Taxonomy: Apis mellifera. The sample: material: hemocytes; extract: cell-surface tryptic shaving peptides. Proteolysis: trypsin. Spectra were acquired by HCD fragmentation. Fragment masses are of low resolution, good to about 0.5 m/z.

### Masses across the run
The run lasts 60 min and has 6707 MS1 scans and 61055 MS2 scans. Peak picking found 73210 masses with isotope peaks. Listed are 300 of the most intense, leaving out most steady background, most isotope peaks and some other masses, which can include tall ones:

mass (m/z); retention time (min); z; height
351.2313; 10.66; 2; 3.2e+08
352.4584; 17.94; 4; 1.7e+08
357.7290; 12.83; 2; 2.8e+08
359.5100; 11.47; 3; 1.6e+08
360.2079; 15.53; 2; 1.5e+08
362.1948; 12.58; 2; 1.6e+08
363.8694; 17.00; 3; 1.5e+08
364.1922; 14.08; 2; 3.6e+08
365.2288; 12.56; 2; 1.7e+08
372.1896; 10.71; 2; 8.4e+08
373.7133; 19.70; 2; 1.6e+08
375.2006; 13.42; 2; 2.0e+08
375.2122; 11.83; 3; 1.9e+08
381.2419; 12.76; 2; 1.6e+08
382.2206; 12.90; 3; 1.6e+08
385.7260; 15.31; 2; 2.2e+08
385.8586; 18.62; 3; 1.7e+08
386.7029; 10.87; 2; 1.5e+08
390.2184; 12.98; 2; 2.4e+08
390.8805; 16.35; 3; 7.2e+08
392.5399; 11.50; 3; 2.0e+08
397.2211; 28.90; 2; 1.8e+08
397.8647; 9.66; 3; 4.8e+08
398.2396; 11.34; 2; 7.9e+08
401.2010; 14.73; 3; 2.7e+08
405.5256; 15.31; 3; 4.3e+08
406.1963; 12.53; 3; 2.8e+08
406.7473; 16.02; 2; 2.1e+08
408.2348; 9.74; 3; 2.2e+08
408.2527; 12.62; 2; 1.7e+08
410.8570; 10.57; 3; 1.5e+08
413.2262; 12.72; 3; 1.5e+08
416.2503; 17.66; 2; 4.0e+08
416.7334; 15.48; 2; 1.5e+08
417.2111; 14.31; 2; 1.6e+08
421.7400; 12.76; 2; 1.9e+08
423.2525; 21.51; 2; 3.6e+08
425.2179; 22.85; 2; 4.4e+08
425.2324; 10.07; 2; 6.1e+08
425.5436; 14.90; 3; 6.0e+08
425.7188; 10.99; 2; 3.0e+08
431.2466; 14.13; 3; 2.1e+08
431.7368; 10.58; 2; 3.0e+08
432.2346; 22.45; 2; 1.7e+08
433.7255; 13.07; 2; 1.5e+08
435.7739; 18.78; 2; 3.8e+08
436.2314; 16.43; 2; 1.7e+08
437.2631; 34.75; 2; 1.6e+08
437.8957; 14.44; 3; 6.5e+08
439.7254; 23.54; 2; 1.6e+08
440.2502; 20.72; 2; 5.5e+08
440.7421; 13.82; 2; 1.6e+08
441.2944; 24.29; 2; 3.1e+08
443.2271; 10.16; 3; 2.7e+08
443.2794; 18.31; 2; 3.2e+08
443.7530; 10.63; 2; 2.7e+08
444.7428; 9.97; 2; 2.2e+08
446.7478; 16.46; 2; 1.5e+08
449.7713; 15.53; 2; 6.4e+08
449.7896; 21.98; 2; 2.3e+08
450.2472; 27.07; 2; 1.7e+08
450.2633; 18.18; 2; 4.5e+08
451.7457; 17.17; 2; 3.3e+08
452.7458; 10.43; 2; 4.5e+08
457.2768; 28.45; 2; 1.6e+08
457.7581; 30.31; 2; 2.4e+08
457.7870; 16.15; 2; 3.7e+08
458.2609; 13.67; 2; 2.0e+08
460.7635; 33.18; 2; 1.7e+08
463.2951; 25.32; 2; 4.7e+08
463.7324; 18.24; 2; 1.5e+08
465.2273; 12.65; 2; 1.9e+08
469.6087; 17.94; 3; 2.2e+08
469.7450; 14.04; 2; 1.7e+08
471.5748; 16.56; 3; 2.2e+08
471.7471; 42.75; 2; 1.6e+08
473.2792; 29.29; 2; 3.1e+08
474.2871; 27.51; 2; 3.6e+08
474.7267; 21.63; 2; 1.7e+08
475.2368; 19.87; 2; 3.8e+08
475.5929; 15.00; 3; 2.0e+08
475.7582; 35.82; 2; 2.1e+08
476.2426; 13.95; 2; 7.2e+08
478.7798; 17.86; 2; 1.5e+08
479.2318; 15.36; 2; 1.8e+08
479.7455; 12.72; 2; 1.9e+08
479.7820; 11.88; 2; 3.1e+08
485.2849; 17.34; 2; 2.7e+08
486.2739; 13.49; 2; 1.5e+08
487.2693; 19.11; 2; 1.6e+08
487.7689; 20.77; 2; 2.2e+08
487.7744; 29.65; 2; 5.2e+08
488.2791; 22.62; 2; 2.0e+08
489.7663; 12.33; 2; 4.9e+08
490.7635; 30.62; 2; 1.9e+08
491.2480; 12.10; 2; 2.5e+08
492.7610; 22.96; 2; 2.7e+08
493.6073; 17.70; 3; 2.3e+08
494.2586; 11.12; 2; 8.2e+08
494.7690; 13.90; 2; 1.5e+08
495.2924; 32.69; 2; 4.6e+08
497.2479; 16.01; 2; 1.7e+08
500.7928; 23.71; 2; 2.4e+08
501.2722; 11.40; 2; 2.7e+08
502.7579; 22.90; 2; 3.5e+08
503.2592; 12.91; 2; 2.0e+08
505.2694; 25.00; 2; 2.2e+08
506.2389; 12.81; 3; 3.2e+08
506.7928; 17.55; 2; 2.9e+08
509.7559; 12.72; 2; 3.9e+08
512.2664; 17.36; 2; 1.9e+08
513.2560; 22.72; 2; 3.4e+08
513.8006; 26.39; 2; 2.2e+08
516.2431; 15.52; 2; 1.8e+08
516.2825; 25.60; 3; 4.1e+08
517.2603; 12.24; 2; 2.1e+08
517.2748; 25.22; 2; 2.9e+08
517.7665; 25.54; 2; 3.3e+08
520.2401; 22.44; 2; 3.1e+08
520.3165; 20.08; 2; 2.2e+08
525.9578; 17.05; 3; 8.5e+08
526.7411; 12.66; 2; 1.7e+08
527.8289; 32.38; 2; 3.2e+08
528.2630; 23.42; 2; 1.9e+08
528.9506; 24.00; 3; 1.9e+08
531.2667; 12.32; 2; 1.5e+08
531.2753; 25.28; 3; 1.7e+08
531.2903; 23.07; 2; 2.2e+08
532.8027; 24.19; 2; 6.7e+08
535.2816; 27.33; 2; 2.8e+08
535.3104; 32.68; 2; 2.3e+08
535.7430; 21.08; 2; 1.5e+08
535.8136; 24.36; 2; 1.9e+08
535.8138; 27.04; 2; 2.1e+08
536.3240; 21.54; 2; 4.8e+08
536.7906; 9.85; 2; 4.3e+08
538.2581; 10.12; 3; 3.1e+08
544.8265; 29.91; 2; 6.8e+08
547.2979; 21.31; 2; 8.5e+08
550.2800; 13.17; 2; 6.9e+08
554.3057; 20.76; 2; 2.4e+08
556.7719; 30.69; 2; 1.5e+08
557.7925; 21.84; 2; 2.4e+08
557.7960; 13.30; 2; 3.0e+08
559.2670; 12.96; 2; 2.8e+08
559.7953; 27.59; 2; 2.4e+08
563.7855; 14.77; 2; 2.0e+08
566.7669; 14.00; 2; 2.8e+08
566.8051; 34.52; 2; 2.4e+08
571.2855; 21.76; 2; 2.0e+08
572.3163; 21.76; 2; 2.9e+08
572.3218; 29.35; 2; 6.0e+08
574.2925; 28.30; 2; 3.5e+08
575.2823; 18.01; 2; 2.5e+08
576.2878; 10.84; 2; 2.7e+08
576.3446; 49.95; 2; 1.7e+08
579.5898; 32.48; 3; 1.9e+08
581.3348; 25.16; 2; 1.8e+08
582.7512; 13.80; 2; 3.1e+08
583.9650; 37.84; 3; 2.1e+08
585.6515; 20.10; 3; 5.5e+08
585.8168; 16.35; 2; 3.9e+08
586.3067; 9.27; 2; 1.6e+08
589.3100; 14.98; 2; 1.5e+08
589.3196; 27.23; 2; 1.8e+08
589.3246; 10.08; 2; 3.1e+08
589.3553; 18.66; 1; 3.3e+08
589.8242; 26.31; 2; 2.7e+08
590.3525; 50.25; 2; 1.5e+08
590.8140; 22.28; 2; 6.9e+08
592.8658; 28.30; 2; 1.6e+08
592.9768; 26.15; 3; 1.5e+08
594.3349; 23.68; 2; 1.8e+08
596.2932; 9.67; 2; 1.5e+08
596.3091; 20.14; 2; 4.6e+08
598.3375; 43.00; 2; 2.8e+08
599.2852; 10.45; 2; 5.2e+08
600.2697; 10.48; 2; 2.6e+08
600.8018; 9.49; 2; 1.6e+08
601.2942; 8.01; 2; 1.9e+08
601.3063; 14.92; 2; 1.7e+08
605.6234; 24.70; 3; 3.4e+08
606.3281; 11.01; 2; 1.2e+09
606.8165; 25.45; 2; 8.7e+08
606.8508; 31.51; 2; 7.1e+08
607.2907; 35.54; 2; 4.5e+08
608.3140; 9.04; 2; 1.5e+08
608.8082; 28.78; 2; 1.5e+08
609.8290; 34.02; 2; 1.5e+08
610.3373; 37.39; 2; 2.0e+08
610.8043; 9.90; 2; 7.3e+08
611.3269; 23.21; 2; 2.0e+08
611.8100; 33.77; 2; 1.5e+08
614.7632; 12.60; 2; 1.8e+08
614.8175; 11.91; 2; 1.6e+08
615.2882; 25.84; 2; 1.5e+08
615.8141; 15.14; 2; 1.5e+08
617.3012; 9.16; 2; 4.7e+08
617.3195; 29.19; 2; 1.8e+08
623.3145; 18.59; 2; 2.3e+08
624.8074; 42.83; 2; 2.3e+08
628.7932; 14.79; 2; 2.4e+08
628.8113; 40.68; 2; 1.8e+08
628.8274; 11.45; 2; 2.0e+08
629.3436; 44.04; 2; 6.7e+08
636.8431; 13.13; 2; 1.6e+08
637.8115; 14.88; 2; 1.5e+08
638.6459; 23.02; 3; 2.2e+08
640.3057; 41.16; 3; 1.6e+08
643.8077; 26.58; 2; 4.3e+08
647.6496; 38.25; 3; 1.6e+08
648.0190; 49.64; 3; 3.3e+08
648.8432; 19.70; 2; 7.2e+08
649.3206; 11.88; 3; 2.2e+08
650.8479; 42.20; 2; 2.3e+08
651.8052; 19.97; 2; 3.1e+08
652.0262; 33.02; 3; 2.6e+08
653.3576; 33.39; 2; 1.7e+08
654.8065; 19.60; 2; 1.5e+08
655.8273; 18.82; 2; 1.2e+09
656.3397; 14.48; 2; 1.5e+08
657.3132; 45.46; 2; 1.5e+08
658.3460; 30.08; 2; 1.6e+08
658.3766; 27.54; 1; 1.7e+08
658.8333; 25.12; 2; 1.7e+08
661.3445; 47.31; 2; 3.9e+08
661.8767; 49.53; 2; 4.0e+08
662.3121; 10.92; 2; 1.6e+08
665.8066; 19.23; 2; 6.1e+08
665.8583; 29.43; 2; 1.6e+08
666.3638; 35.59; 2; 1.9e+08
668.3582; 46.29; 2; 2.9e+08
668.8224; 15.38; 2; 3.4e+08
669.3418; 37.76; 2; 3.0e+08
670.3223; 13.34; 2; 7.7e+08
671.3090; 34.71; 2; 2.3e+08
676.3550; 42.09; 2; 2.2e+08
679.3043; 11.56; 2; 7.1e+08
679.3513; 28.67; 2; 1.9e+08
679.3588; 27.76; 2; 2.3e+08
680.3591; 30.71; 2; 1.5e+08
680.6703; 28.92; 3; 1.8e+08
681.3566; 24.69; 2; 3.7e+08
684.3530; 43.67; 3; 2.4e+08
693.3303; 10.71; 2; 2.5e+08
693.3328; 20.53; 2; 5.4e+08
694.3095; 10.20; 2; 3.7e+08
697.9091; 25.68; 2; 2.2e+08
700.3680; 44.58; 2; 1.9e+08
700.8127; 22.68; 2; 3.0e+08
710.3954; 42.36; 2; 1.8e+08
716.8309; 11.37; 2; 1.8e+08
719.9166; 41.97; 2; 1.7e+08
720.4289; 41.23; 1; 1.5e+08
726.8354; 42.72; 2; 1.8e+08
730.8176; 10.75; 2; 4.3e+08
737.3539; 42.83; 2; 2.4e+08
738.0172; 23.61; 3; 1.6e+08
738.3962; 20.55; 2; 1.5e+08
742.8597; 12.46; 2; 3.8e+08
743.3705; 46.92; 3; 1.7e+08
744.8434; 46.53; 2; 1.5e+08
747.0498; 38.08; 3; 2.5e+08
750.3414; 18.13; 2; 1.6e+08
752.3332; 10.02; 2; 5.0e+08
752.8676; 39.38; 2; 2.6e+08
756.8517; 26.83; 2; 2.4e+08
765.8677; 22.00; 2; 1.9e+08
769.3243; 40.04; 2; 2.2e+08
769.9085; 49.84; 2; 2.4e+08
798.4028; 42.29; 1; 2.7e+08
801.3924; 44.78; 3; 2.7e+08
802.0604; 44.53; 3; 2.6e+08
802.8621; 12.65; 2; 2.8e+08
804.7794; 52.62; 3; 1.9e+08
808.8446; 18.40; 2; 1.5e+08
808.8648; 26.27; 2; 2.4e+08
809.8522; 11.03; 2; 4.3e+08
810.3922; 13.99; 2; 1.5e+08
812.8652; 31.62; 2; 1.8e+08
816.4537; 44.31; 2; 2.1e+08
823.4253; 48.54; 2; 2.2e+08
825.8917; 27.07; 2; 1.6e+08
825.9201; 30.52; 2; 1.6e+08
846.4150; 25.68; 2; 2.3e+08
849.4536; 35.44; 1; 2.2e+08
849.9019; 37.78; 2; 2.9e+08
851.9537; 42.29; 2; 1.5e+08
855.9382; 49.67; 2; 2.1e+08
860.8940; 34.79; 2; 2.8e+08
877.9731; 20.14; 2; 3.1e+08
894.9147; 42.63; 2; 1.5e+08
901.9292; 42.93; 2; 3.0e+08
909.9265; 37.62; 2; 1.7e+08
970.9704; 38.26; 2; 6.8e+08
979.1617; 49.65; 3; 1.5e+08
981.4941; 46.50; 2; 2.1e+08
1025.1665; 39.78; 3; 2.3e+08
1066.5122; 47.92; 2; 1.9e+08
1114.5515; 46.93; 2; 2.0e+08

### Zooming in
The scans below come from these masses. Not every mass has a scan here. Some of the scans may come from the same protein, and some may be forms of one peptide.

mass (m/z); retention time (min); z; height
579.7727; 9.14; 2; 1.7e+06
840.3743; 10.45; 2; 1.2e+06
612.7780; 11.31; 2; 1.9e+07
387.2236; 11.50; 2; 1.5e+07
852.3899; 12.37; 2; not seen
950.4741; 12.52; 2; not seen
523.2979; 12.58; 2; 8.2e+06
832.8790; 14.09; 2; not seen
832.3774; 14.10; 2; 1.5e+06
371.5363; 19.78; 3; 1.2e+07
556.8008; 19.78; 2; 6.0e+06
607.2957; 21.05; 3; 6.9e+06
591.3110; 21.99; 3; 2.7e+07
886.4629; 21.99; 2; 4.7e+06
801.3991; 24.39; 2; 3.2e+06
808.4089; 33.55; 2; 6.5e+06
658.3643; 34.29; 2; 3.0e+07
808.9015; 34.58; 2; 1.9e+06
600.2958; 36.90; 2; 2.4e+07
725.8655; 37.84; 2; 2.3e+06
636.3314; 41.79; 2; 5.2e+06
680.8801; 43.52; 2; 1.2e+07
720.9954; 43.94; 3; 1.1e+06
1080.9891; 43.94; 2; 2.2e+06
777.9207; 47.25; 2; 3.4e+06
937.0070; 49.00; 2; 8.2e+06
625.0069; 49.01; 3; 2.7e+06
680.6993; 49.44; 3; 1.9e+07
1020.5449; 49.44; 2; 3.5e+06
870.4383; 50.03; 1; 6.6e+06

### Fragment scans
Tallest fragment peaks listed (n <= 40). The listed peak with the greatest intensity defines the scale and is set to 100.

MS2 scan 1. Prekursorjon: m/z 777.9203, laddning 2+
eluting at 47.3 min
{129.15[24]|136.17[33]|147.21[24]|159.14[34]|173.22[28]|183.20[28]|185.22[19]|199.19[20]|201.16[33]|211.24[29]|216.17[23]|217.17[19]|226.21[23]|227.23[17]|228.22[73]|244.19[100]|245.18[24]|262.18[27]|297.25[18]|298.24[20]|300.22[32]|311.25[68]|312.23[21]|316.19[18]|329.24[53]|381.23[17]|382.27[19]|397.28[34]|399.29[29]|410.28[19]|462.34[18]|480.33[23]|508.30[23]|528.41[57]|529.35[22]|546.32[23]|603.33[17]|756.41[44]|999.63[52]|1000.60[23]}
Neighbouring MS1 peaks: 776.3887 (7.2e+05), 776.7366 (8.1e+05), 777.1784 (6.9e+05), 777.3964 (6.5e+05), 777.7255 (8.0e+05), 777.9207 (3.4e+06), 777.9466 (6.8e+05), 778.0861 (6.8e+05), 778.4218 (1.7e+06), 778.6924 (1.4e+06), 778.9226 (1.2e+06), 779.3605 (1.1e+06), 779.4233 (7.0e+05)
Top hit: INTVQPLWMLDPK, confident
Annotated peaks:
y1-H2O: 129.15
y1: 147.21
immonium W: 159.14
b2-NH3: 211.24
y2-H2O: 226.21
b2: 228.22
y2: 244.19
b3-H2O: 311.25
b3: 329.24
b4-H2O: 410.28
a5: 528.41
y5: 603.33
y8: 999.63
y8 13C: 1000.60

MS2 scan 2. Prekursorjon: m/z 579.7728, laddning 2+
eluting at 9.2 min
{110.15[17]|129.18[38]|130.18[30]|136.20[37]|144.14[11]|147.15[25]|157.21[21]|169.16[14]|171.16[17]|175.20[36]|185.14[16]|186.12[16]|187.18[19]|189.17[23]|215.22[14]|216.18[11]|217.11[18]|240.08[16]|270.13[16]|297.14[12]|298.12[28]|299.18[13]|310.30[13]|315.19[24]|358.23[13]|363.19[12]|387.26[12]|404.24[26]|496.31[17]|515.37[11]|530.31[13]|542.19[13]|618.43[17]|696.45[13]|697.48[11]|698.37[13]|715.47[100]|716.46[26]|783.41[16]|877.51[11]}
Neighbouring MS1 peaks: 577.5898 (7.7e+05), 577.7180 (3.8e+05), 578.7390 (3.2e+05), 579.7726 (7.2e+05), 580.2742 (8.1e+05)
Top hit: EGEQPTLNDR, probable
Annotated peaks:
y1-H2O: 157.21
b2-H2O: 169.16
y1: 175.20
b2: 187.18
b3-H2O: 298.12
y6^2+: 358.23
y3-NH3: 387.26
y3: 404.24
y9^2+: 515.37
y5: 618.43
y6: 715.47
y6 13C: 716.46

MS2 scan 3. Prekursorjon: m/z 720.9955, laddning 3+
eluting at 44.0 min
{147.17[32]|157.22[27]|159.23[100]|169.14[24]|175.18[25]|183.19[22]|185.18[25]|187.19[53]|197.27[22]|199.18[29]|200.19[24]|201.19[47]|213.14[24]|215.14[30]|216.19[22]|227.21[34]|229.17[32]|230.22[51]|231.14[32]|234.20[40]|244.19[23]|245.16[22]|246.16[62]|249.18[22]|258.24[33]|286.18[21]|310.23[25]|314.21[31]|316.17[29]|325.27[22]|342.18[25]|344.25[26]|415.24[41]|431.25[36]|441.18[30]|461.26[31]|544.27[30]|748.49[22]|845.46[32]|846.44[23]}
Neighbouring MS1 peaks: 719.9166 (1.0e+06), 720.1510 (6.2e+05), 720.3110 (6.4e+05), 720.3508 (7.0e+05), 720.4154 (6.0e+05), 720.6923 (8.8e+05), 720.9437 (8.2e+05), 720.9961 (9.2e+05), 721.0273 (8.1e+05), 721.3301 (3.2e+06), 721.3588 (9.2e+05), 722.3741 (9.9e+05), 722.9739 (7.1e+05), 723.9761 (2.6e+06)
Top hit: DAEDLYWVSDGSNTFNISK, probable
Annotated peaks:
y1: 147.17
immonium W: 159.23
b2-H2O: 169.14
b2: 187.19
y2: 234.20
b3: 316.17
b4: 431.25
y4: 461.26
b5: 544.27

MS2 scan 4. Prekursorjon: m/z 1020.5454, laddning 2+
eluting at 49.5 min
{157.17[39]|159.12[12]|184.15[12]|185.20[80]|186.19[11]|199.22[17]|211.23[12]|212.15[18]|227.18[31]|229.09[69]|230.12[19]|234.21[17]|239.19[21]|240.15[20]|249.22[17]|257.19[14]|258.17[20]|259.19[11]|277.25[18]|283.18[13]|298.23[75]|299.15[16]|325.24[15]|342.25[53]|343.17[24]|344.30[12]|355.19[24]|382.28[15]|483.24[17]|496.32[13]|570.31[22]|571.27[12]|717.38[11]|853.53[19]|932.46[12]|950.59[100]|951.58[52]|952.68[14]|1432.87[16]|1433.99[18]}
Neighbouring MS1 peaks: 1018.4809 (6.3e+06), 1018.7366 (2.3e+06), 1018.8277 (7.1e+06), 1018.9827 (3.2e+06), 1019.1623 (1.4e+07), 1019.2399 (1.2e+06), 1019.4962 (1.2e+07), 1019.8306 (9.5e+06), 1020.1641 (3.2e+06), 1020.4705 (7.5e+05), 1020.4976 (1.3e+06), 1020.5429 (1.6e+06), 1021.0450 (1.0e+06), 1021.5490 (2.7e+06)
Top hit: AILYFPEQKPPLFDFSK, probable
Annotated peaks:
a2: 157.17
b2: 185.20
y2: 234.21
b3: 298.23
y4: 496.32
y7: 853.53
y8-H2O: 932.46
y8: 950.59
y8 13C: 951.58
y12: 1432.87

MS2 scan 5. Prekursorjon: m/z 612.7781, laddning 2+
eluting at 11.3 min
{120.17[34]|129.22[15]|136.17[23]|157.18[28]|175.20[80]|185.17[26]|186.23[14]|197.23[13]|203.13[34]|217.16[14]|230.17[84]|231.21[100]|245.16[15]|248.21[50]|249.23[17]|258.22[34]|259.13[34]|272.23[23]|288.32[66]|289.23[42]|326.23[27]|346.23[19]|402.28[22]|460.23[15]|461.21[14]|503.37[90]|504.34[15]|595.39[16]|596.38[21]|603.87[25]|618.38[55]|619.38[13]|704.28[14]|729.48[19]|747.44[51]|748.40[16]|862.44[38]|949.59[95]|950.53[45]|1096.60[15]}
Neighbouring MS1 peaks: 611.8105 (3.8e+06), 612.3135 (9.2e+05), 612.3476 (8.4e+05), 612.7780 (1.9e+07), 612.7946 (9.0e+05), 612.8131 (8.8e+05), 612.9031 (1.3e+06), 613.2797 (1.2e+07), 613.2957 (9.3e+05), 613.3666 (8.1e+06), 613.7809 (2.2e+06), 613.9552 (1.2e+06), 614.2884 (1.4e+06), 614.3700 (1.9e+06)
Top hit: QFSDEDTINR, confident
Annotated peaks:
immonium F: 120.17
y1-H2O: 157.18
y1: 175.20
a2: 248.21
b2-H2O: 258.22
y2-NH3: 272.23
y2: 289.23
b3-NH3: 346.23
y3: 402.28
b4-H2O: 460.23
y4: 503.37
y4 13C: 504.34
precursor-H2O^2+: 603.87
y5: 618.38
y5 13C: 619.38
b6-H2O: 704.28
y6-H2O: 729.48
y6: 747.44
y6 13C: 748.40
y7: 862.44
y8: 949.59
y8 13C: 950.53
y9: 1096.60

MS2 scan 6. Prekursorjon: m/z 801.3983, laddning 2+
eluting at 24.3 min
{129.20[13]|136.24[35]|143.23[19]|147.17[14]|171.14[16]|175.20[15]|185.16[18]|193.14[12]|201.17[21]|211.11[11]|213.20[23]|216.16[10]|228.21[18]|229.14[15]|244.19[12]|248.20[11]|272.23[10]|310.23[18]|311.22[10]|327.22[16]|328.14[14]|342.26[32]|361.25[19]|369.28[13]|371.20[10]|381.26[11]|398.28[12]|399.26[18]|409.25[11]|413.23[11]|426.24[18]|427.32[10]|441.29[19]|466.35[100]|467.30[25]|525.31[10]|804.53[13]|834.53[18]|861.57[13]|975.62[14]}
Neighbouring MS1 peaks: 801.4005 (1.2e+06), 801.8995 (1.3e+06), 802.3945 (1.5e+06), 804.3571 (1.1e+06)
Top hit: DLPDGENGPLQPPPR, confident
Annotated peaks:
y1: 175.20
a2: 201.17
b2-H2O: 211.11
b2: 229.14
y2: 272.23
y3: 369.28
a4: 413.23
b4: 441.29
y4: 466.35
y4 13C: 467.30
y7: 804.53
y8: 861.57
y9: 975.62

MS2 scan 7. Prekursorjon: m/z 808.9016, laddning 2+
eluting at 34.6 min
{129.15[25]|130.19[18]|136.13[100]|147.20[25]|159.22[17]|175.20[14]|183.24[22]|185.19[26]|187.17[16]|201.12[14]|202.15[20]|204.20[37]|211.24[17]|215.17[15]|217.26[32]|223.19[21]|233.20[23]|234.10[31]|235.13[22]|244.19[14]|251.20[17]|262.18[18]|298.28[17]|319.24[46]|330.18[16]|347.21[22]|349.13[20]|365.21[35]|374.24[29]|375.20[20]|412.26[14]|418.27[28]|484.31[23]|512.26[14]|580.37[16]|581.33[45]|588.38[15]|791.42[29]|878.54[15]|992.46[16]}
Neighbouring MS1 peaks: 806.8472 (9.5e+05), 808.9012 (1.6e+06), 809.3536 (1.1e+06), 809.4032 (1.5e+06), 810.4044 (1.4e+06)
Top hit: YSNFINSPIYVN(deam)GK, confident
Annotated peaks:
y1-H2O: 129.15
y1: 147.20
y2-NH3: 187.17
y2: 204.20
a2: 223.19
b2-H2O: 233.20
b2: 251.20
y3: 319.24
b3-H2O: 347.21
b3: 365.21
y4: 418.27
a4: 484.31
b4: 512.26
y5: 581.33
y7: 791.42
y8: 878.54
y9: 992.46

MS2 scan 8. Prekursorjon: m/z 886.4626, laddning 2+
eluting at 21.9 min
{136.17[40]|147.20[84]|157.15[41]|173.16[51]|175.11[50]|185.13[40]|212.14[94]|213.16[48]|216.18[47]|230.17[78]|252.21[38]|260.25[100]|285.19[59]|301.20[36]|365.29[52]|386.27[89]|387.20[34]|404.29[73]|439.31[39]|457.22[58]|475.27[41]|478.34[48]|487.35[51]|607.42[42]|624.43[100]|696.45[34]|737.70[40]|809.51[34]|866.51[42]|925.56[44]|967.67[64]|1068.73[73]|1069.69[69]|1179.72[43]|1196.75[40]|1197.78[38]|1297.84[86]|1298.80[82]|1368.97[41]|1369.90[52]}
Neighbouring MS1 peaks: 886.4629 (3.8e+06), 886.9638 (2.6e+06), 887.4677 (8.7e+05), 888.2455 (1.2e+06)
Top hit: SSQTATQTTELHNIIK, confident
Annotated peaks:
y1: 147.20
b2-H2O: 157.15
b2: 175.11
y2: 260.25
b3-H2O: 285.19
b4-H2O: 386.27
b4: 404.29
b5-H2O: 457.22
b5: 475.27
y4: 487.35
y5: 624.43
y7: 866.51
y8: 967.67
y9: 1068.73
y10: 1196.75
y11: 1297.84
y11 13C: 1298.80
y12: 1368.97

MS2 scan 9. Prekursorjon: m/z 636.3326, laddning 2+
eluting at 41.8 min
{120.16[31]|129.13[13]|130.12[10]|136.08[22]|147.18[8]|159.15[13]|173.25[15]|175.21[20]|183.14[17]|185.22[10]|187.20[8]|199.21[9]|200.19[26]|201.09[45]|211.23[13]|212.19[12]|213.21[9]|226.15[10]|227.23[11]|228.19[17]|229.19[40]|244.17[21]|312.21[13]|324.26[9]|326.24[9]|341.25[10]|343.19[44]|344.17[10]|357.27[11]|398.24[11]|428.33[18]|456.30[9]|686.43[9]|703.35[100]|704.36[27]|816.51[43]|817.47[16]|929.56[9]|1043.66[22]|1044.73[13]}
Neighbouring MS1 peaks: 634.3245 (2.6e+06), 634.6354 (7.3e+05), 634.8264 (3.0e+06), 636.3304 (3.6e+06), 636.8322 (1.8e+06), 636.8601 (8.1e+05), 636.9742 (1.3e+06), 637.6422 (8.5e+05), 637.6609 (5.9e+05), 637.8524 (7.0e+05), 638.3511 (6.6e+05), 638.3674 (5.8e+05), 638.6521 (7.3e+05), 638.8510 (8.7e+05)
Top hit: VENILPNWMR, probable
Annotated peaks:
immonium W: 159.15
y1: 175.21
a2: 201.09
b2-H2O: 211.23
b2: 229.19
b3-NH3: 326.24
b3: 343.19
a4: 428.33
b4: 456.30
y5-NH3: 686.43
y5: 703.35
y5 13C: 704.36
y6: 816.51
y6 13C: 817.47
y7: 929.56
y8: 1043.66
y8 13C: 1044.73

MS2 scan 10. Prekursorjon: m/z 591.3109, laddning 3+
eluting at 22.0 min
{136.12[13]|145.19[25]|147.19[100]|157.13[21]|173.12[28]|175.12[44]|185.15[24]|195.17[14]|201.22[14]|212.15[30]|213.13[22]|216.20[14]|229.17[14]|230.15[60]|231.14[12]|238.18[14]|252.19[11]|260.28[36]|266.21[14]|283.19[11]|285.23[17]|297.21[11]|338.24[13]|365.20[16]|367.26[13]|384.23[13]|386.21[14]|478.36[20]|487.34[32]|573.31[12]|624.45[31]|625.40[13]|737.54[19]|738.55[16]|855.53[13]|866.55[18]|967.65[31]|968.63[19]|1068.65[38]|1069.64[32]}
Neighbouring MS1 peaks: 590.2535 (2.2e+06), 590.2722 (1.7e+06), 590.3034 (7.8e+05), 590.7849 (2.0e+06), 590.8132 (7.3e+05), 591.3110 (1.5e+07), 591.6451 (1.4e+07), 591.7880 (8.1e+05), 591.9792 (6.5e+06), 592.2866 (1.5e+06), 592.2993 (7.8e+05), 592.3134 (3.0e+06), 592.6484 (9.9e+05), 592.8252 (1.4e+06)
The same neutral mass as scan 8, in a different charge state and at about the same time. The peaks in common include that scan's b2, y1, y2, y4, y5, y7, y8 and y9.
Top hit: SSQTATQTTELHNIIK, confident
Annotated peaks:
y1: 147.19
b2-H2O: 157.13
b2: 175.12
b5^2+: 238.18
y2: 260.28
b3-H2O: 285.23
b4-H2O: 386.21
y4: 487.34
y5: 624.45
y5 13C: 625.40
y6: 737.54
y7: 866.55
y8: 967.65
y8 13C: 968.63
y9: 1068.65
y9 13C: 1069.64

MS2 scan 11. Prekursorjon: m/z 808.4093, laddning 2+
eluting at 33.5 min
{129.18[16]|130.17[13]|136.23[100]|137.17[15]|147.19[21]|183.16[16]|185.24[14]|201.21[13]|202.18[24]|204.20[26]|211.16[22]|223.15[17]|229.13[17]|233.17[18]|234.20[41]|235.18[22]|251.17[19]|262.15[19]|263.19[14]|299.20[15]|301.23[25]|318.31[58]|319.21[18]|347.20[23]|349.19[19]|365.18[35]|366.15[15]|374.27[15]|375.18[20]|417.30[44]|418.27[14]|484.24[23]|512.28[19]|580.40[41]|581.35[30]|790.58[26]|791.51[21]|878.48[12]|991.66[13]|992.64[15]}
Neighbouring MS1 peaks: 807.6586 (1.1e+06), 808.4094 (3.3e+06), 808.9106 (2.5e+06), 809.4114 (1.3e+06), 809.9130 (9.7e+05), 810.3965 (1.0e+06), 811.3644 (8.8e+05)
Against scan 7, the neutral mass is about 0.98 Da lighter. The peaks in common include that scan's b2, b3, b4, y1 and y2.
Top hit: YSNFINSPIYVNGK, confident
Annotated peaks:
y1-H2O: 129.18
y1: 147.19
y2: 204.20
a2: 223.15
b2-H2O: 233.17
b2: 251.17
y3-NH3: 301.23
y3: 318.31
b3-H2O: 347.20
b3: 365.18
y4: 417.30
y4 13C: 418.27
a4: 484.24
b4: 512.28
y5: 580.40
y7: 790.58
y9: 991.66

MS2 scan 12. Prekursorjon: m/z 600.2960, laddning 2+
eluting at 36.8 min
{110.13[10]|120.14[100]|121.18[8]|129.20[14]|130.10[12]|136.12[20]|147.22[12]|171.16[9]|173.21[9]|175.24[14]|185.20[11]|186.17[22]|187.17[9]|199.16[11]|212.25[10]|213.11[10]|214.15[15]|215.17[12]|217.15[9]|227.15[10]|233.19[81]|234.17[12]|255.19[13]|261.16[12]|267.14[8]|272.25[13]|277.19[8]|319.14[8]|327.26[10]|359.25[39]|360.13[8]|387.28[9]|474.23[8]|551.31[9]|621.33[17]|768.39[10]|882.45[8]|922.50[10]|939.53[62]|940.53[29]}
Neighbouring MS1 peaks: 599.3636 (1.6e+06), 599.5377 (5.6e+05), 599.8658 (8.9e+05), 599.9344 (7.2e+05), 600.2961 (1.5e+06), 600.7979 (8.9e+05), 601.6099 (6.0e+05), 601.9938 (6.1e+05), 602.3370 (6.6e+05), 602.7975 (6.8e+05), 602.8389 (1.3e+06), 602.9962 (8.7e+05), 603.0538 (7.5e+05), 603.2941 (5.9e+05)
Top hit: FIGNFFDSPR, confident
Annotated peaks:
y1: 175.24
a2: 233.19
y2-NH3: 255.19
b2: 261.16
y2: 272.25
y3: 359.25
y3 13C: 360.13
y4: 474.23
a5: 551.31
y5: 621.33
y6: 768.39
y7: 882.45
y8-NH3: 922.50
y8: 939.53
y8 13C: 940.53

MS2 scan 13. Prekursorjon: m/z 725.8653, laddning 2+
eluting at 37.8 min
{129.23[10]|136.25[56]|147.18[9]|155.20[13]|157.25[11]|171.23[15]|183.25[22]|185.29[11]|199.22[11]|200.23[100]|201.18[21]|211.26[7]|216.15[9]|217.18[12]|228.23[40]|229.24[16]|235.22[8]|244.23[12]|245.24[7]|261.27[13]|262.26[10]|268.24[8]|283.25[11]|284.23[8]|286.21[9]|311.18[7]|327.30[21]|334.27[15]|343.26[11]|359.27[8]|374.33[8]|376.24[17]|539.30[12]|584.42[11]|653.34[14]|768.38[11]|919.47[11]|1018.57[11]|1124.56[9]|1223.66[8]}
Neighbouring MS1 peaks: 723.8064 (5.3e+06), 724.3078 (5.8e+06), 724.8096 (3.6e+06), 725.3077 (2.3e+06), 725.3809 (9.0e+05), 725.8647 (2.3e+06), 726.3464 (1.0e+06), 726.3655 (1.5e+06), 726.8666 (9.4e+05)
Top hit: NEPFTDYPLLGGK, probable
Annotated peaks:
y1-H2O: 129.23
immonium Y: 136.25
y1: 147.18
a2: 216.15
b2: 244.23
y3: 261.27
y4: 374.33
y6: 584.42

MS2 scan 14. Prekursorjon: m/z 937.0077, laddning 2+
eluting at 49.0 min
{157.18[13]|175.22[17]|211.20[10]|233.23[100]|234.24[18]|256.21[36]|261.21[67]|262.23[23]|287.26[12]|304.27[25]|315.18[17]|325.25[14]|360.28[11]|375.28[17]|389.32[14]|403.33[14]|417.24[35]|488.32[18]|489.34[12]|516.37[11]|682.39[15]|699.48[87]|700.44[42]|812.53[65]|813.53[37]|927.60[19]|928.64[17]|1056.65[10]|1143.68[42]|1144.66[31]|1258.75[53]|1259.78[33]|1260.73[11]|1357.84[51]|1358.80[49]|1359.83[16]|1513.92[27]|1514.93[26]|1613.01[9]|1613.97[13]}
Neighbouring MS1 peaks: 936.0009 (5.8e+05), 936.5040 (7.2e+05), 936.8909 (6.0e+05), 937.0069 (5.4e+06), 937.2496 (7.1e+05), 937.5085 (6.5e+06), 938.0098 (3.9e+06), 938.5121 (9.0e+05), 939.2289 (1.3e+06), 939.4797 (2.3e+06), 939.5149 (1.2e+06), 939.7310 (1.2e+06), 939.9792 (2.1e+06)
Top hit: FIVGVVDSEDIPLNLSR, confident
Annotated peaks:
y1-H2O: 157.18
y1: 175.22
a2: 233.23
b2: 261.21
y2: 262.23
b3: 360.28
y3: 375.28
a4: 389.32
b4: 417.24
a5: 488.32
y4: 489.34
b5: 516.37
y6-NH3: 682.39
y6: 699.48
y6 13C: 700.44
y7: 812.53
y7 13C: 813.53
y8: 927.60
y9: 1056.65
y10: 1143.68
y10 13C: 1144.66
y11: 1258.75
y11 13C: 1259.78
y12: 1357.84
y12 13C: 1358.80
y14: 1513.92
y14 13C: 1514.93
y15: 1613.01

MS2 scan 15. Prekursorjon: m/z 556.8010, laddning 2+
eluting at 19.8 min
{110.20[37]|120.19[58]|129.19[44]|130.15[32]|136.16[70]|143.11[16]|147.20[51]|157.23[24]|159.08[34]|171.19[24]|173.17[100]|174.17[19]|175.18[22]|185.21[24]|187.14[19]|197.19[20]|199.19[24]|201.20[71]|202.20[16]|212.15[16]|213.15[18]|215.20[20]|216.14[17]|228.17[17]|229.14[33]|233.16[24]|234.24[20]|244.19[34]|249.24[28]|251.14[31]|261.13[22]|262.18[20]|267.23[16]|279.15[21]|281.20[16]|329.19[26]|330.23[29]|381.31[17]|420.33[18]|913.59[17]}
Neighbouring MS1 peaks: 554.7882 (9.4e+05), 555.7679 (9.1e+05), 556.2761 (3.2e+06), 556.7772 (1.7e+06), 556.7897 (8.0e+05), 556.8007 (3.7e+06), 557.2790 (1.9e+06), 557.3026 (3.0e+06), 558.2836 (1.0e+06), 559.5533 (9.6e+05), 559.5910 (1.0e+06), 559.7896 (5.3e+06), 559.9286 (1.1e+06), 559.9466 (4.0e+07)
Top hit: SLEIHIGTDK, confident
Annotated peaks:
immonium H: 110.20
y1-H2O: 129.19
y1: 147.20
a2: 173.17
b2: 201.20
y5^2+: 267.23
b3: 330.23
y4: 420.33

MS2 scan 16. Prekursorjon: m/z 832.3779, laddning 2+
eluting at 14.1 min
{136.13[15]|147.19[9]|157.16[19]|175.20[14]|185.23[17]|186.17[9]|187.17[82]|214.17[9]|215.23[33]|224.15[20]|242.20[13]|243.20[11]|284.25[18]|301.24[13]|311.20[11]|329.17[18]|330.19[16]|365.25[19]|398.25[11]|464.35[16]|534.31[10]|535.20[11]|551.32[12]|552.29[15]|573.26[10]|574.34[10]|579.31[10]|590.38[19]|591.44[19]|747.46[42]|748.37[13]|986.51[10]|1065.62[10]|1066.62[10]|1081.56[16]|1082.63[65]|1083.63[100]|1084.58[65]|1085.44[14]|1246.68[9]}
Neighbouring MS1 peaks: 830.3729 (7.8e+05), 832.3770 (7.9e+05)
Top hit: TLESENNEPADVSMK, confident
Annotated peaks:
y1: 147.19
a2: 187.17
b2: 215.23
y3: 365.25
y4: 464.35
y5: 579.31
y7: 747.46
y7 13C: 748.37
a9: 986.51

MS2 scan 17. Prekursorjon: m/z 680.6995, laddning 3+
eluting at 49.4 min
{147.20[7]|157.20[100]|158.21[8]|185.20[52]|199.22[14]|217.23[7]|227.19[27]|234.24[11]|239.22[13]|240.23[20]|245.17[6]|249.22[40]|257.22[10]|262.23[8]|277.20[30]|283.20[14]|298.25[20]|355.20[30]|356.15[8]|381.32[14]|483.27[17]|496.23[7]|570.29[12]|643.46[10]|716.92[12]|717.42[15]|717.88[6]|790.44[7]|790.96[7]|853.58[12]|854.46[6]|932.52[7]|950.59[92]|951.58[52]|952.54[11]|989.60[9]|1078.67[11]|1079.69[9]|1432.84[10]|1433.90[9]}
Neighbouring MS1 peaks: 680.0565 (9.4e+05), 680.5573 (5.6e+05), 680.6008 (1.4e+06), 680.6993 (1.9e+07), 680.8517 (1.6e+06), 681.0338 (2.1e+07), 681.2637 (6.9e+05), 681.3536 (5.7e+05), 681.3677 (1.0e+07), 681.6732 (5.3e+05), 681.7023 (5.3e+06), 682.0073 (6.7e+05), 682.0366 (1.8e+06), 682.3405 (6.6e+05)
Same neutral mass as scan 4, at another charge and at about the same time. Recurring here: scan 4's b2, b3, y2, y4, y7, y8 and y12.
Top hit: AILYFPEQKPPLFDFSK, confident
Annotated peaks:
y1: 147.20
a2: 157.20
b2: 185.20
y2-NH3: 217.23
y2: 234.24
b3: 298.25
y3: 381.32
y4: 496.23
y5: 643.46
y12^2+: 716.92
y13^2+: 790.44
y7: 853.58
y7 13C: 854.46
y8-H2O: 932.52
y8: 950.59
y8 13C: 951.58
y9: 1078.67
y9 13C: 1079.69
y12: 1432.84
y12 13C: 1433.90

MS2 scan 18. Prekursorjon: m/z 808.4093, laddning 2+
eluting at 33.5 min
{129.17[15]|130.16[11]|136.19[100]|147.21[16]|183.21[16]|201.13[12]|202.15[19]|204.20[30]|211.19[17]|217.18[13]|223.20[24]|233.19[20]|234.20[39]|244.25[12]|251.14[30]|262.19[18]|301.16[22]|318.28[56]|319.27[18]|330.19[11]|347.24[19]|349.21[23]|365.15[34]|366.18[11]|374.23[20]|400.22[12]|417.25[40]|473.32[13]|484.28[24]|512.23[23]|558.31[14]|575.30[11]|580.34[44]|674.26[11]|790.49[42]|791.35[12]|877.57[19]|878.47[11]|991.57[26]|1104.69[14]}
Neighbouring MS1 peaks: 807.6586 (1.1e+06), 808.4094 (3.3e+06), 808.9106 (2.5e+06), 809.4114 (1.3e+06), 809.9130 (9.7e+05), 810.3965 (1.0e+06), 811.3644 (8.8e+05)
Same precursor as scan 11 and at about the same time. The peaks in common include that scan's b4, y1, y2, y3, y4, y5, y7 and y9.
Top hit: YSNFINSPIYVNGK, confident
Annotated peaks:
y1-H2O: 129.17
y1: 147.21
y2: 204.20
a2: 223.20
b2-H2O: 233.19
b2: 251.14
y3-NH3: 301.16
y3: 318.28
b3-H2O: 347.24
b3: 365.15
b3 13C: 366.18
y4-NH3: 400.22
y4: 417.25
a4: 484.28
b4: 512.23
y5: 580.34
y7: 790.49
y7 13C: 791.35
y8: 877.57
y8 13C: 878.47
y9: 991.57
y10: 1104.69

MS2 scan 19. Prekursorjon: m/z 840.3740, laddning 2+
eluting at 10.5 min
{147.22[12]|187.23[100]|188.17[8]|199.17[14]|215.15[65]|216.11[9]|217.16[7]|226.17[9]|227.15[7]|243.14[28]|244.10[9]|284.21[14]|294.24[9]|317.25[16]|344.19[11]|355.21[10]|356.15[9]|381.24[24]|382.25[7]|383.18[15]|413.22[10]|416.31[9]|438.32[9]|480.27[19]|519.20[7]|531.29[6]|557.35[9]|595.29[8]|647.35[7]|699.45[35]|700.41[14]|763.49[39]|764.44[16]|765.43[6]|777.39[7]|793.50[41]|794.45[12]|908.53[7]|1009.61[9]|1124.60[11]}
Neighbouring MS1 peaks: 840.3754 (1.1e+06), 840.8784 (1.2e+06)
Against scan 16, the neutral mass is about 15.99 Da heavier. Shared peaks include scan 16's b2 and y1. Moved by the same mass: that scan's y3 to 381.24, y4 to 480.27, y5 to 595.29, y7 to 763.49.
Top hit: TLESENNEPADVSM(ox)K, confident
Annotated peaks:
y1: 147.22
a2: 187.23
b2: 215.15
y2: 294.24
b3: 344.19
y3: 381.24
b4-H2O: 413.22
y4: 480.27
y5: 595.29
y7: 763.49
y7 13C: 764.44

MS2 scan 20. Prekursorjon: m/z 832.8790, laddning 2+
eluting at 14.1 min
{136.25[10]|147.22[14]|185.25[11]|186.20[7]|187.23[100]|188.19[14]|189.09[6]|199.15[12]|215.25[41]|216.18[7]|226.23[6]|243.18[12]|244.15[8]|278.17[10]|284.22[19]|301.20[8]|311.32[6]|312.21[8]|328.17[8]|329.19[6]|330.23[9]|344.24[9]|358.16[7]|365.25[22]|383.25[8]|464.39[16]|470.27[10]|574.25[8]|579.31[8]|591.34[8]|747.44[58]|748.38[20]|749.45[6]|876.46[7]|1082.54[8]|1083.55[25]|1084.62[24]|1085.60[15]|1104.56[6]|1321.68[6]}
Top hit: TLESENNEPADVSMK as its M+1 isotope, confident
Annotated peaks:
y1: 147.22
a2: 187.23
b2: 215.25
y2: 278.17
b3: 344.24
y3: 365.25
y4: 464.39
y5: 579.31
y7: 747.44
y7 13C: 748.38
y8: 876.46
b10: 1085.60
y10: 1104.56

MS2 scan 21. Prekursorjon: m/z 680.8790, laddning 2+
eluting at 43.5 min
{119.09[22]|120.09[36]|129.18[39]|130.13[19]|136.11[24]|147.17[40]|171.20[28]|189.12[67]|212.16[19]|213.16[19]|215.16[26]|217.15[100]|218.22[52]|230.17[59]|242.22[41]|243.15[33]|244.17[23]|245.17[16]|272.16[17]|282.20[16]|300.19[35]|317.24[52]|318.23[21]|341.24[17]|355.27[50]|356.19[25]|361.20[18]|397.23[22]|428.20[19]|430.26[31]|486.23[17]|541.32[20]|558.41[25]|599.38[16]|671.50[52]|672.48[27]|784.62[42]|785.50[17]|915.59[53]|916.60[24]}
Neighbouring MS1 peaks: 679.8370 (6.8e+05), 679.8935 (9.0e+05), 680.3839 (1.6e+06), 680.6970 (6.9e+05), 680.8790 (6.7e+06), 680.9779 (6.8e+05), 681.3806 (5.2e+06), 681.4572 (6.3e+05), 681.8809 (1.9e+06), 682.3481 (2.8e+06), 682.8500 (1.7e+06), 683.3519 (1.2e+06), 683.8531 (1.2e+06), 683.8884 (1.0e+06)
Top hit: SETQMLLQIVAK, confident
Annotated peaks:
y1-H2O: 129.18
y1: 147.17
a2: 189.12
b2: 217.15
y2: 218.22
b3-H2O: 300.19
y3: 317.24
b4-H2O: 428.20
y4: 430.26
y5-NH3: 541.32
y5: 558.41
y6: 671.50
y6 13C: 672.48
y7: 784.62
y7 13C: 785.50
y8: 915.59
y8 13C: 916.60

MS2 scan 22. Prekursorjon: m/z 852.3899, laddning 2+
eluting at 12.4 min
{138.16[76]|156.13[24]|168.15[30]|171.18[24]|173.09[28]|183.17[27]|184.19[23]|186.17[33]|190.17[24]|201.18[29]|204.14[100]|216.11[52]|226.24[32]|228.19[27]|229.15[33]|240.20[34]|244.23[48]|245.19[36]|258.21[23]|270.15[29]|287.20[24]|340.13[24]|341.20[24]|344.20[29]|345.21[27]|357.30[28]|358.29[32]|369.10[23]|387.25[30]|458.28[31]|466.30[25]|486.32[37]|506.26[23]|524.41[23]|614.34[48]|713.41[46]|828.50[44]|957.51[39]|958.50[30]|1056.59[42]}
Top hit: KEEVQVDEVTNENNG, confident
Annotated peaks:
y2-NH3: 173.09
y2: 190.17
b2-H2O: 240.20
b2: 258.21
y3-NH3: 287.20
b3-H2O: 369.10
b3: 387.25
a4: 458.28
b4: 486.32
b5: 614.34
b6: 713.41
b7: 828.50
b8: 957.51
b8 13C: 958.50
b9: 1056.59

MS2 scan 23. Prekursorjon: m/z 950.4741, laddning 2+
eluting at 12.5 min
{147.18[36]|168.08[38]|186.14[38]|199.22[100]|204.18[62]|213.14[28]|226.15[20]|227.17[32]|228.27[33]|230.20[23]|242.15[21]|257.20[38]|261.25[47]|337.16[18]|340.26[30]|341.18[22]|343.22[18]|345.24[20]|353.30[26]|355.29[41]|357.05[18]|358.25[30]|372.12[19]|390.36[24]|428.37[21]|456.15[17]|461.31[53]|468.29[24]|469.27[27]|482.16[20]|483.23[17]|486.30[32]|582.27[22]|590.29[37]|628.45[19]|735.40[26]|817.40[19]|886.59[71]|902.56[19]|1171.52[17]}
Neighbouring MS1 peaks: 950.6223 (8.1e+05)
Top hit: LIQTQQQNENLEAENK, confident
Annotated peaks:
y1: 147.18
a2: 199.22
b2: 227.17
y2: 261.25
b3-H2O: 337.16
b3: 355.29
y3: 390.36
a4: 428.37
y4: 461.31
y5: 590.29
y7: 817.40
y10-NH3: 1171.52

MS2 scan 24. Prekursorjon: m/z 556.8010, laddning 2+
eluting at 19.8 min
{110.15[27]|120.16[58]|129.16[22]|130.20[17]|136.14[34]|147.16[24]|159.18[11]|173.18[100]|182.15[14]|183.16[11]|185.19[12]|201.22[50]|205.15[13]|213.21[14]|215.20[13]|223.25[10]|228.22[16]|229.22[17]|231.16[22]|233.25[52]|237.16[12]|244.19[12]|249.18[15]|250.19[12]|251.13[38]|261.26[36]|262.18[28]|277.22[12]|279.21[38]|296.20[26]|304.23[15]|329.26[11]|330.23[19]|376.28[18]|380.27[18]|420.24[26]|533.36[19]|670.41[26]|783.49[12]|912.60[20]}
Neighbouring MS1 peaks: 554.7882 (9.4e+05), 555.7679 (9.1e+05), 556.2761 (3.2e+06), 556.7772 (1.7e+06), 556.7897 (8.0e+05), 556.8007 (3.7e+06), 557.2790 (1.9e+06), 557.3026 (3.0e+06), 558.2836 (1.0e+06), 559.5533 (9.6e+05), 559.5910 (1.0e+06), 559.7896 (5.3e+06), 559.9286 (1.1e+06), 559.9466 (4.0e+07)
The same precursor as scan 15 and at about the same time. Shared peaks include scan 15's b2, b3, y1 and y4.
Top hit: SLEIHIGTDK, confident
Annotated peaks:
immonium H: 110.15
y1-H2O: 129.16
y1: 147.16
a2: 173.18
b2: 201.22
y2-H2O: 244.19
y2: 262.18
b3: 330.23
y4: 420.24
y5: 533.36
y6: 670.41
y7: 783.49
y8: 912.60

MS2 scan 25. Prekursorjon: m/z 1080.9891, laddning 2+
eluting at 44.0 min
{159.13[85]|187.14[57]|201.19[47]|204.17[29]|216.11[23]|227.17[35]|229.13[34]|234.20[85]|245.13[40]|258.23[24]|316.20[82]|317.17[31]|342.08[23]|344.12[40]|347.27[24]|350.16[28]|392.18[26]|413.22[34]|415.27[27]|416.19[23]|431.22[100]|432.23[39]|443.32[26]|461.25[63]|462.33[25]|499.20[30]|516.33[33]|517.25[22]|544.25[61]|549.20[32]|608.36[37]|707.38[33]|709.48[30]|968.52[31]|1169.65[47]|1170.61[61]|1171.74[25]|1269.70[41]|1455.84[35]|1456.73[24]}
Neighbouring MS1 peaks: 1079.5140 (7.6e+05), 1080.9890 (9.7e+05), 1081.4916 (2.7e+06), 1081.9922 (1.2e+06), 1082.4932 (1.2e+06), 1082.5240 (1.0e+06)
Same neutral mass as scan 3, in a different charge state and at about the same time. The peaks in common include scan 3's b2, b3, b4, b5, y2 and y4.
Top hit: DAEDLYWVSDGSNTFNISK, confident
Annotated peaks:
b2: 187.14
y2-H2O: 216.11
y2: 234.20
b3: 316.20
y3: 347.27
b4-H2O: 413.22
b4: 431.22
b4 13C: 432.23
y4-H2O: 443.32
y4: 461.25
y4 13C: 462.33
a5: 516.33
b5: 544.25
y5: 608.36
b6: 707.38
y6: 709.48
y11: 1169.65

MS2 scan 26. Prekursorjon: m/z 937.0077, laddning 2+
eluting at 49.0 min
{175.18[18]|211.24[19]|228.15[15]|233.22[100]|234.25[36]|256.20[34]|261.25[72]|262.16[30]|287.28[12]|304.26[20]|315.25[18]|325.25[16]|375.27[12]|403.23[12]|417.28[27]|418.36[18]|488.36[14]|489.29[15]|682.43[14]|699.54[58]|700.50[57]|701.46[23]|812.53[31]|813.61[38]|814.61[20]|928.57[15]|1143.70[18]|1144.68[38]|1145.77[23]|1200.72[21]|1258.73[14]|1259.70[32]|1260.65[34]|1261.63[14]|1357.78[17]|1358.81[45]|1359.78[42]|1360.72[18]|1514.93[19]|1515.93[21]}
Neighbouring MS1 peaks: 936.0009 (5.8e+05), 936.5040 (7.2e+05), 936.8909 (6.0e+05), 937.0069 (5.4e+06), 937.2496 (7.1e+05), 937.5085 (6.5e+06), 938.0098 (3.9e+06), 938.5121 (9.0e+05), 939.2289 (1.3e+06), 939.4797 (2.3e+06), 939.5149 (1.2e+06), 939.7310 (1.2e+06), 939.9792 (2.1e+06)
The same precursor as scan 14 and at about the same time. The peaks in common include that scan's y2, y3, y4, y6, y7, y10, y11 and y12.
Top hit: FIVGVVDSEDIPLNLSR, confident
Annotated peaks:
y1: 175.18
a2: 233.22
b2: 261.25
y2: 262.16
y3: 375.27
b4: 417.28
a5: 488.36
y4: 489.29
y6-NH3: 682.43
y6: 699.54
y7: 812.53
y10: 1143.70
y11: 1258.73
y12: 1357.78

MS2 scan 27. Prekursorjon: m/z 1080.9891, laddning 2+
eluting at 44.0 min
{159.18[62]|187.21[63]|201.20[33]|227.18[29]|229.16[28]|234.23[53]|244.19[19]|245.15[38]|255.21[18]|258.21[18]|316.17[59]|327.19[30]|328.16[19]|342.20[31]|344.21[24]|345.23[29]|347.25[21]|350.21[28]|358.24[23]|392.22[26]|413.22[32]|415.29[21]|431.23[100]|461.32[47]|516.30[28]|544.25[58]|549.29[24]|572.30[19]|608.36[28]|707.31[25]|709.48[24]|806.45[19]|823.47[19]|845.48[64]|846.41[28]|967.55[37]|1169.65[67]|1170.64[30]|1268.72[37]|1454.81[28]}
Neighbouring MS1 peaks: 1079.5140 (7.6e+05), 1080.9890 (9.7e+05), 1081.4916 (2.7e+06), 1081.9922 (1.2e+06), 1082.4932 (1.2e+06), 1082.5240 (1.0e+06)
Same precursor as scan 25 and at about the same time. The peaks in common include that scan's b5, b6, y2, y3, y4, y5, y6 and y11.
Top hit: DAEDLYWVSDGSNTFNISK, confident
Annotated peaks:
b2: 187.21
y2: 234.23
b3: 316.17
y3: 347.25
b4-H2O: 413.22
b4: 431.23
y4: 461.32
a5: 516.30
b5: 544.25
y5: 608.36
b6: 707.31
y6: 709.48
y7-NH3: 806.45
y7: 823.47
y9: 967.55
y11: 1169.65
y11 13C: 1170.64
y12: 1268.72
y13: 1454.81

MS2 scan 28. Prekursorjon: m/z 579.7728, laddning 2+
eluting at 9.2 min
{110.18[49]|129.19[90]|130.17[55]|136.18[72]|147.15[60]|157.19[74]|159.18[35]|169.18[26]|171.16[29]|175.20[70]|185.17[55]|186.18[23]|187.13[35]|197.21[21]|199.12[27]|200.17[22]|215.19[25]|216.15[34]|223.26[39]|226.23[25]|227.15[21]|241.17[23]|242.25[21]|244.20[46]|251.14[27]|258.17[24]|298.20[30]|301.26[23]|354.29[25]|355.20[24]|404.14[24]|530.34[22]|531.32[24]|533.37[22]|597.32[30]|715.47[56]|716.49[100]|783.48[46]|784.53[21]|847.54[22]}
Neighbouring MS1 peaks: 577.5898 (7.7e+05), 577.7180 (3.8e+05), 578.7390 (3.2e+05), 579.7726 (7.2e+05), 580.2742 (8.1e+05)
Same precursor as scan 2 and at about the same time. Recurring here: that scan's b2, y1, y3 and y6.
Top hit: EGEQPTLNDR, likely
Annotated peaks:
y1-H2O: 157.19
a2: 159.18
b2-H2O: 169.18
y1: 175.20
b2: 187.13
b3-H2O: 298.20
y3: 404.14
y6: 715.47

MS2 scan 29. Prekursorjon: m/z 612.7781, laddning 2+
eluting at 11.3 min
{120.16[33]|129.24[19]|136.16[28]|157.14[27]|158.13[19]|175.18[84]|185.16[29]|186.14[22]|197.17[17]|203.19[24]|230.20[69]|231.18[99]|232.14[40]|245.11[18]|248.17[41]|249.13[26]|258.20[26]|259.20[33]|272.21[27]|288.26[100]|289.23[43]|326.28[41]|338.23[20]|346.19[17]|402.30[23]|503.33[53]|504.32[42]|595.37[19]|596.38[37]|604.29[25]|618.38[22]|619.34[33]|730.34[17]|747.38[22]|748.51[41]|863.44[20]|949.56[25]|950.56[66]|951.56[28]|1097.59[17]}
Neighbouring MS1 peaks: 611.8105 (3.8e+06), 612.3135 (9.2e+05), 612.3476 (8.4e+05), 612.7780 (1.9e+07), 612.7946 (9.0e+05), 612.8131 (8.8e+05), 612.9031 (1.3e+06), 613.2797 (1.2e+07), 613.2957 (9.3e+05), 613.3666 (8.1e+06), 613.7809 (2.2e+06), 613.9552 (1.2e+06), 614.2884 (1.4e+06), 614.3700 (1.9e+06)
Same precursor as scan 5 and at about the same time. The peaks in common include scan 5's y1, y3, y4, y5, y6 and y8.
Top hit: QFSDEDTINR, confident
Annotated peaks:
immonium F: 120.16
y1-H2O: 157.14
y1: 175.18
a2: 248.17
b2-H2O: 258.20
b2-NH3: 259.20
y2-NH3: 272.21
b3-NH3: 346.19
y3: 402.30
y4: 503.33
y5: 618.38
y6-NH3: 730.34
y6: 747.38
y8: 949.56

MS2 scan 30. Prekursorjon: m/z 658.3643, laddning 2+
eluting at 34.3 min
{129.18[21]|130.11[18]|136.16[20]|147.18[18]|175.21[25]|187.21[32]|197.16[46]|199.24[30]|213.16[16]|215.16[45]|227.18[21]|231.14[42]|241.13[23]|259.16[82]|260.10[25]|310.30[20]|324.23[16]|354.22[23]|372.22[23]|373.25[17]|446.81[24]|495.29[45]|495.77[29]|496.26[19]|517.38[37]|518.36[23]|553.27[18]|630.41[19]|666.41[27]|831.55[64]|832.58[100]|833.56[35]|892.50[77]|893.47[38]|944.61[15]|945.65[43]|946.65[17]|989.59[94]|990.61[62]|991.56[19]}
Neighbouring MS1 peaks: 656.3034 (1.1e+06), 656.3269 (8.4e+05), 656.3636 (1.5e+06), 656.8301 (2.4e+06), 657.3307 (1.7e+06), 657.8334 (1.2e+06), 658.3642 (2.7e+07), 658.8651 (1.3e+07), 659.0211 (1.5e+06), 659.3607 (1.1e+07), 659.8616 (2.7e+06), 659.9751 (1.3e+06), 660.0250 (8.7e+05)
Top hit: EELISNLGTIAR, confident
Annotated peaks:
y1: 175.21
a2: 231.14
b2-H2O: 241.13
b2: 259.16
b3-H2O: 354.22
b3: 372.22
y5: 517.38
y6: 630.41
y8: 831.55
y9: 944.61

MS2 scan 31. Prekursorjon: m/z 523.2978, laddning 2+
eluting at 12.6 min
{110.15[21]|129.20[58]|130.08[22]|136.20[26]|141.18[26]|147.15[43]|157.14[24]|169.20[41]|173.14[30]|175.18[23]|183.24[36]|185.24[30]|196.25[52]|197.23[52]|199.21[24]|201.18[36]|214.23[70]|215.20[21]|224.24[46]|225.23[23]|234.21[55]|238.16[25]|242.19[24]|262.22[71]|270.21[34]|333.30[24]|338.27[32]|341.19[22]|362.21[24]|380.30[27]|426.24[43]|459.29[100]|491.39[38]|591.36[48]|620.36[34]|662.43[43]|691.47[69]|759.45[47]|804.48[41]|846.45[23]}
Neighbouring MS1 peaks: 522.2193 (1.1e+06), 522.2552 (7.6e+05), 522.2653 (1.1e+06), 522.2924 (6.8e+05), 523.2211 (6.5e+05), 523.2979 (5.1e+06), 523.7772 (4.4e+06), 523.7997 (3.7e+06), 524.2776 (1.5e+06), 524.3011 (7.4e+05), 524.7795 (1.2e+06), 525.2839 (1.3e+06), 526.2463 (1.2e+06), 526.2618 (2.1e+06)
Top hit: QLIAEGTVSK, confident
Annotated peaks:
y1-H2O: 129.20
y1: 147.15
a2: 214.23
b2-H2O: 224.24
y2: 234.21
b2: 242.19
y3: 333.30
b3-NH3: 338.27
b4: 426.24
y9^2+: 459.29
y5: 491.39
y6: 620.36
y7: 691.47
y8: 804.48

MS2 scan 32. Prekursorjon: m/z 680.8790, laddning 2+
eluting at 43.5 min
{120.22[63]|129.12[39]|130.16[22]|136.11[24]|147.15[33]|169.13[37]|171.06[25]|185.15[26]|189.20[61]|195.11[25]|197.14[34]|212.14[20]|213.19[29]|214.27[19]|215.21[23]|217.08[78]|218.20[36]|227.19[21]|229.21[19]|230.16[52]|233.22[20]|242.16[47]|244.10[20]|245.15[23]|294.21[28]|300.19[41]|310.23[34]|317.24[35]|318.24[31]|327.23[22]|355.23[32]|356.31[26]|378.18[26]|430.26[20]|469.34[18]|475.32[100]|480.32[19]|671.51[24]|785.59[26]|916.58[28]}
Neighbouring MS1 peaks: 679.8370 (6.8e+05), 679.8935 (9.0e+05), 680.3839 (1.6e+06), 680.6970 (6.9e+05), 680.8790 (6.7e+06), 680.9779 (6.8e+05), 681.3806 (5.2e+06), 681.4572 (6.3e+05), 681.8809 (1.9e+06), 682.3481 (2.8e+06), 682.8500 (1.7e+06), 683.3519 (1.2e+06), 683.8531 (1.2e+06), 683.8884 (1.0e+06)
The same precursor as scan 21 and at about the same time. The peaks in common include scan 21's b2, y1, y2, y3, y4 and y6.
Top hit: SETQMLLQIVAK, confident
Annotated peaks:
y1-H2O: 129.12
y1: 147.15
a2: 189.20
b2: 217.08
y2: 218.20
b3-H2O: 300.19
y3: 317.24
y4: 430.26
y6: 671.51

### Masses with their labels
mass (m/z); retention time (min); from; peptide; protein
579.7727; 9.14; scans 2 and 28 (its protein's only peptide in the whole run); EGEQPTLNDR; Cytochrome P450 306a1 isoform X1 (A0A7M7GP17) (rests on one peptide)
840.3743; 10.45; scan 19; TLESENNEPADVSM(ox)K; Pinin (A0A7M7GSY2)
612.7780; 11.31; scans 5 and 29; QFSDEDTINR; Heat shock protein 75 kDa, mitochondrial (A0A7M7RA97)
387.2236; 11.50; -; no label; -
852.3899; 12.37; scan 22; KEEVQVDEVTNENNG; Pinin (A0A7M7GSY2)
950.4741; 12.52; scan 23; LIQTQQQNENLEAENK; Large ribosomal subunit protein mL64 (A0A7M7FYV2)
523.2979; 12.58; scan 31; QLIAEGTVSK; Large ribosomal subunit protein mL64 (A0A7M7FYV2)
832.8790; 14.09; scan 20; TLESENNEPADVSMK as its M+1 isotope; Pinin (A0A7M7GSY2)
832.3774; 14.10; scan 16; TLESENNEPADVSMK; Pinin (A0A7M7GSY2)
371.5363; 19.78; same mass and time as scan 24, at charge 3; SLEIHIGTDK; Heat shock protein 75 kDa, mitochondrial (A0A7M7RA97)
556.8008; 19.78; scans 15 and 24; SLEIHIGTDK; Heat shock protein 75 kDa, mitochondrial (A0A7M7RA97)
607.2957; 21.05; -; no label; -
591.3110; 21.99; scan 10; SSQTATQTTELHNIIK; Heat shock protein 75 kDa, mitochondrial (A0A7M7RA97)
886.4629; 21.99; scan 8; SSQTATQTTELHNIIK; Heat shock protein 75 kDa, mitochondrial (A0A7M7RA97)
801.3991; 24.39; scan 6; DLPDGENGPLQPPPR; Pinin (A0A7M7GSY2)
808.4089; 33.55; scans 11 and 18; YSNFINSPIYVNGK; Heat shock protein 75 kDa, mitochondrial (A0A7M7RA97)
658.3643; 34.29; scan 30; EELISNLGTIAR; Heat shock protein 75 kDa, mitochondrial (A0A7M7RA97)
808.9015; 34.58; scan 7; YSNFINSPIYVN(deam)GK; Heat shock protein 75 kDa, mitochondrial (A0A7M7RA97)
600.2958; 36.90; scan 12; FIGNFFDSPR; Heat shock protein 75 kDa, mitochondrial (A0A7M7RA97)
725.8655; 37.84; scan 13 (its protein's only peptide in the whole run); NEPFTDYPLLGGK; Phosphatidylinositol transfer protein alpha isoform (A0A7M7RA53) (rests on one peptide)
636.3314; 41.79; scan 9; VENILPNWMR; Heat shock protein 75 kDa, mitochondrial (A0A7M7RA97)
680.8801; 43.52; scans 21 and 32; SETQMLLQIVAK; Heat shock protein 75 kDa, mitochondrial (A0A7M7RA97)
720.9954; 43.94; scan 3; DAEDLYWVSDGSNTFNISK; Heat shock protein 75 kDa, mitochondrial (A0A7M7RA97)
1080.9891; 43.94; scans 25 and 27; DAEDLYWVSDGSNTFNISK; Heat shock protein 75 kDa, mitochondrial (A0A7M7RA97)
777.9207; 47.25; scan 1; INTVQPLWMLDPK; Heat shock protein 75 kDa, mitochondrial (A0A7M7RA97)
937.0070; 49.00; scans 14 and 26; FIVGVVDSEDIPLNLSR; Heat shock protein 75 kDa, mitochondrial (A0A7M7RA97)
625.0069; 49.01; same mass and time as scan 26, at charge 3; FIVGVVDSEDIPLNLSR; Heat shock protein 75 kDa, mitochondrial (A0A7M7RA97)
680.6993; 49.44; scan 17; AILYFPEQKPPLFDFSK; Heat shock protein 75 kDa, mitochondrial (A0A7M7RA97)
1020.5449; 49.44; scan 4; AILYFPEQKPPLFDFSK; Heat shock protein 75 kDa, mitochondrial (A0A7M7RA97)
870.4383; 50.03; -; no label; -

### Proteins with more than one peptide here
- Scans 1, 3, 4, 5, 7, 8, 9, 10, 11, 12, 14, 15, 17, 18, 21, 24, 25, 26, 27, 29, 30 and 32: 12 peptides of Heat shock protein 75 kDa, mitochondrial (LOC550968, A0A7M7RA97). These scans cover residues 50-65, 81-92, 134-143, 160-171, 221-239, 259-268, 273-286, 288-300, 313-322, 337-353 and 372-398 of its 693 residues.
- Scans 6, 16, 19, 20 and 22: 3 peptides of Pinin (409672, A0A7M7GSY2). These scans cover residues 40-54, 334-348 and 437-451 of its 451 residues.
- Scans 23 and 31: 2 peptides of Large ribosomal subunit protein mL64 (725669, A0A7M7FYV2). These scans cover residues 197-206 and 243-258 of its 265 residues.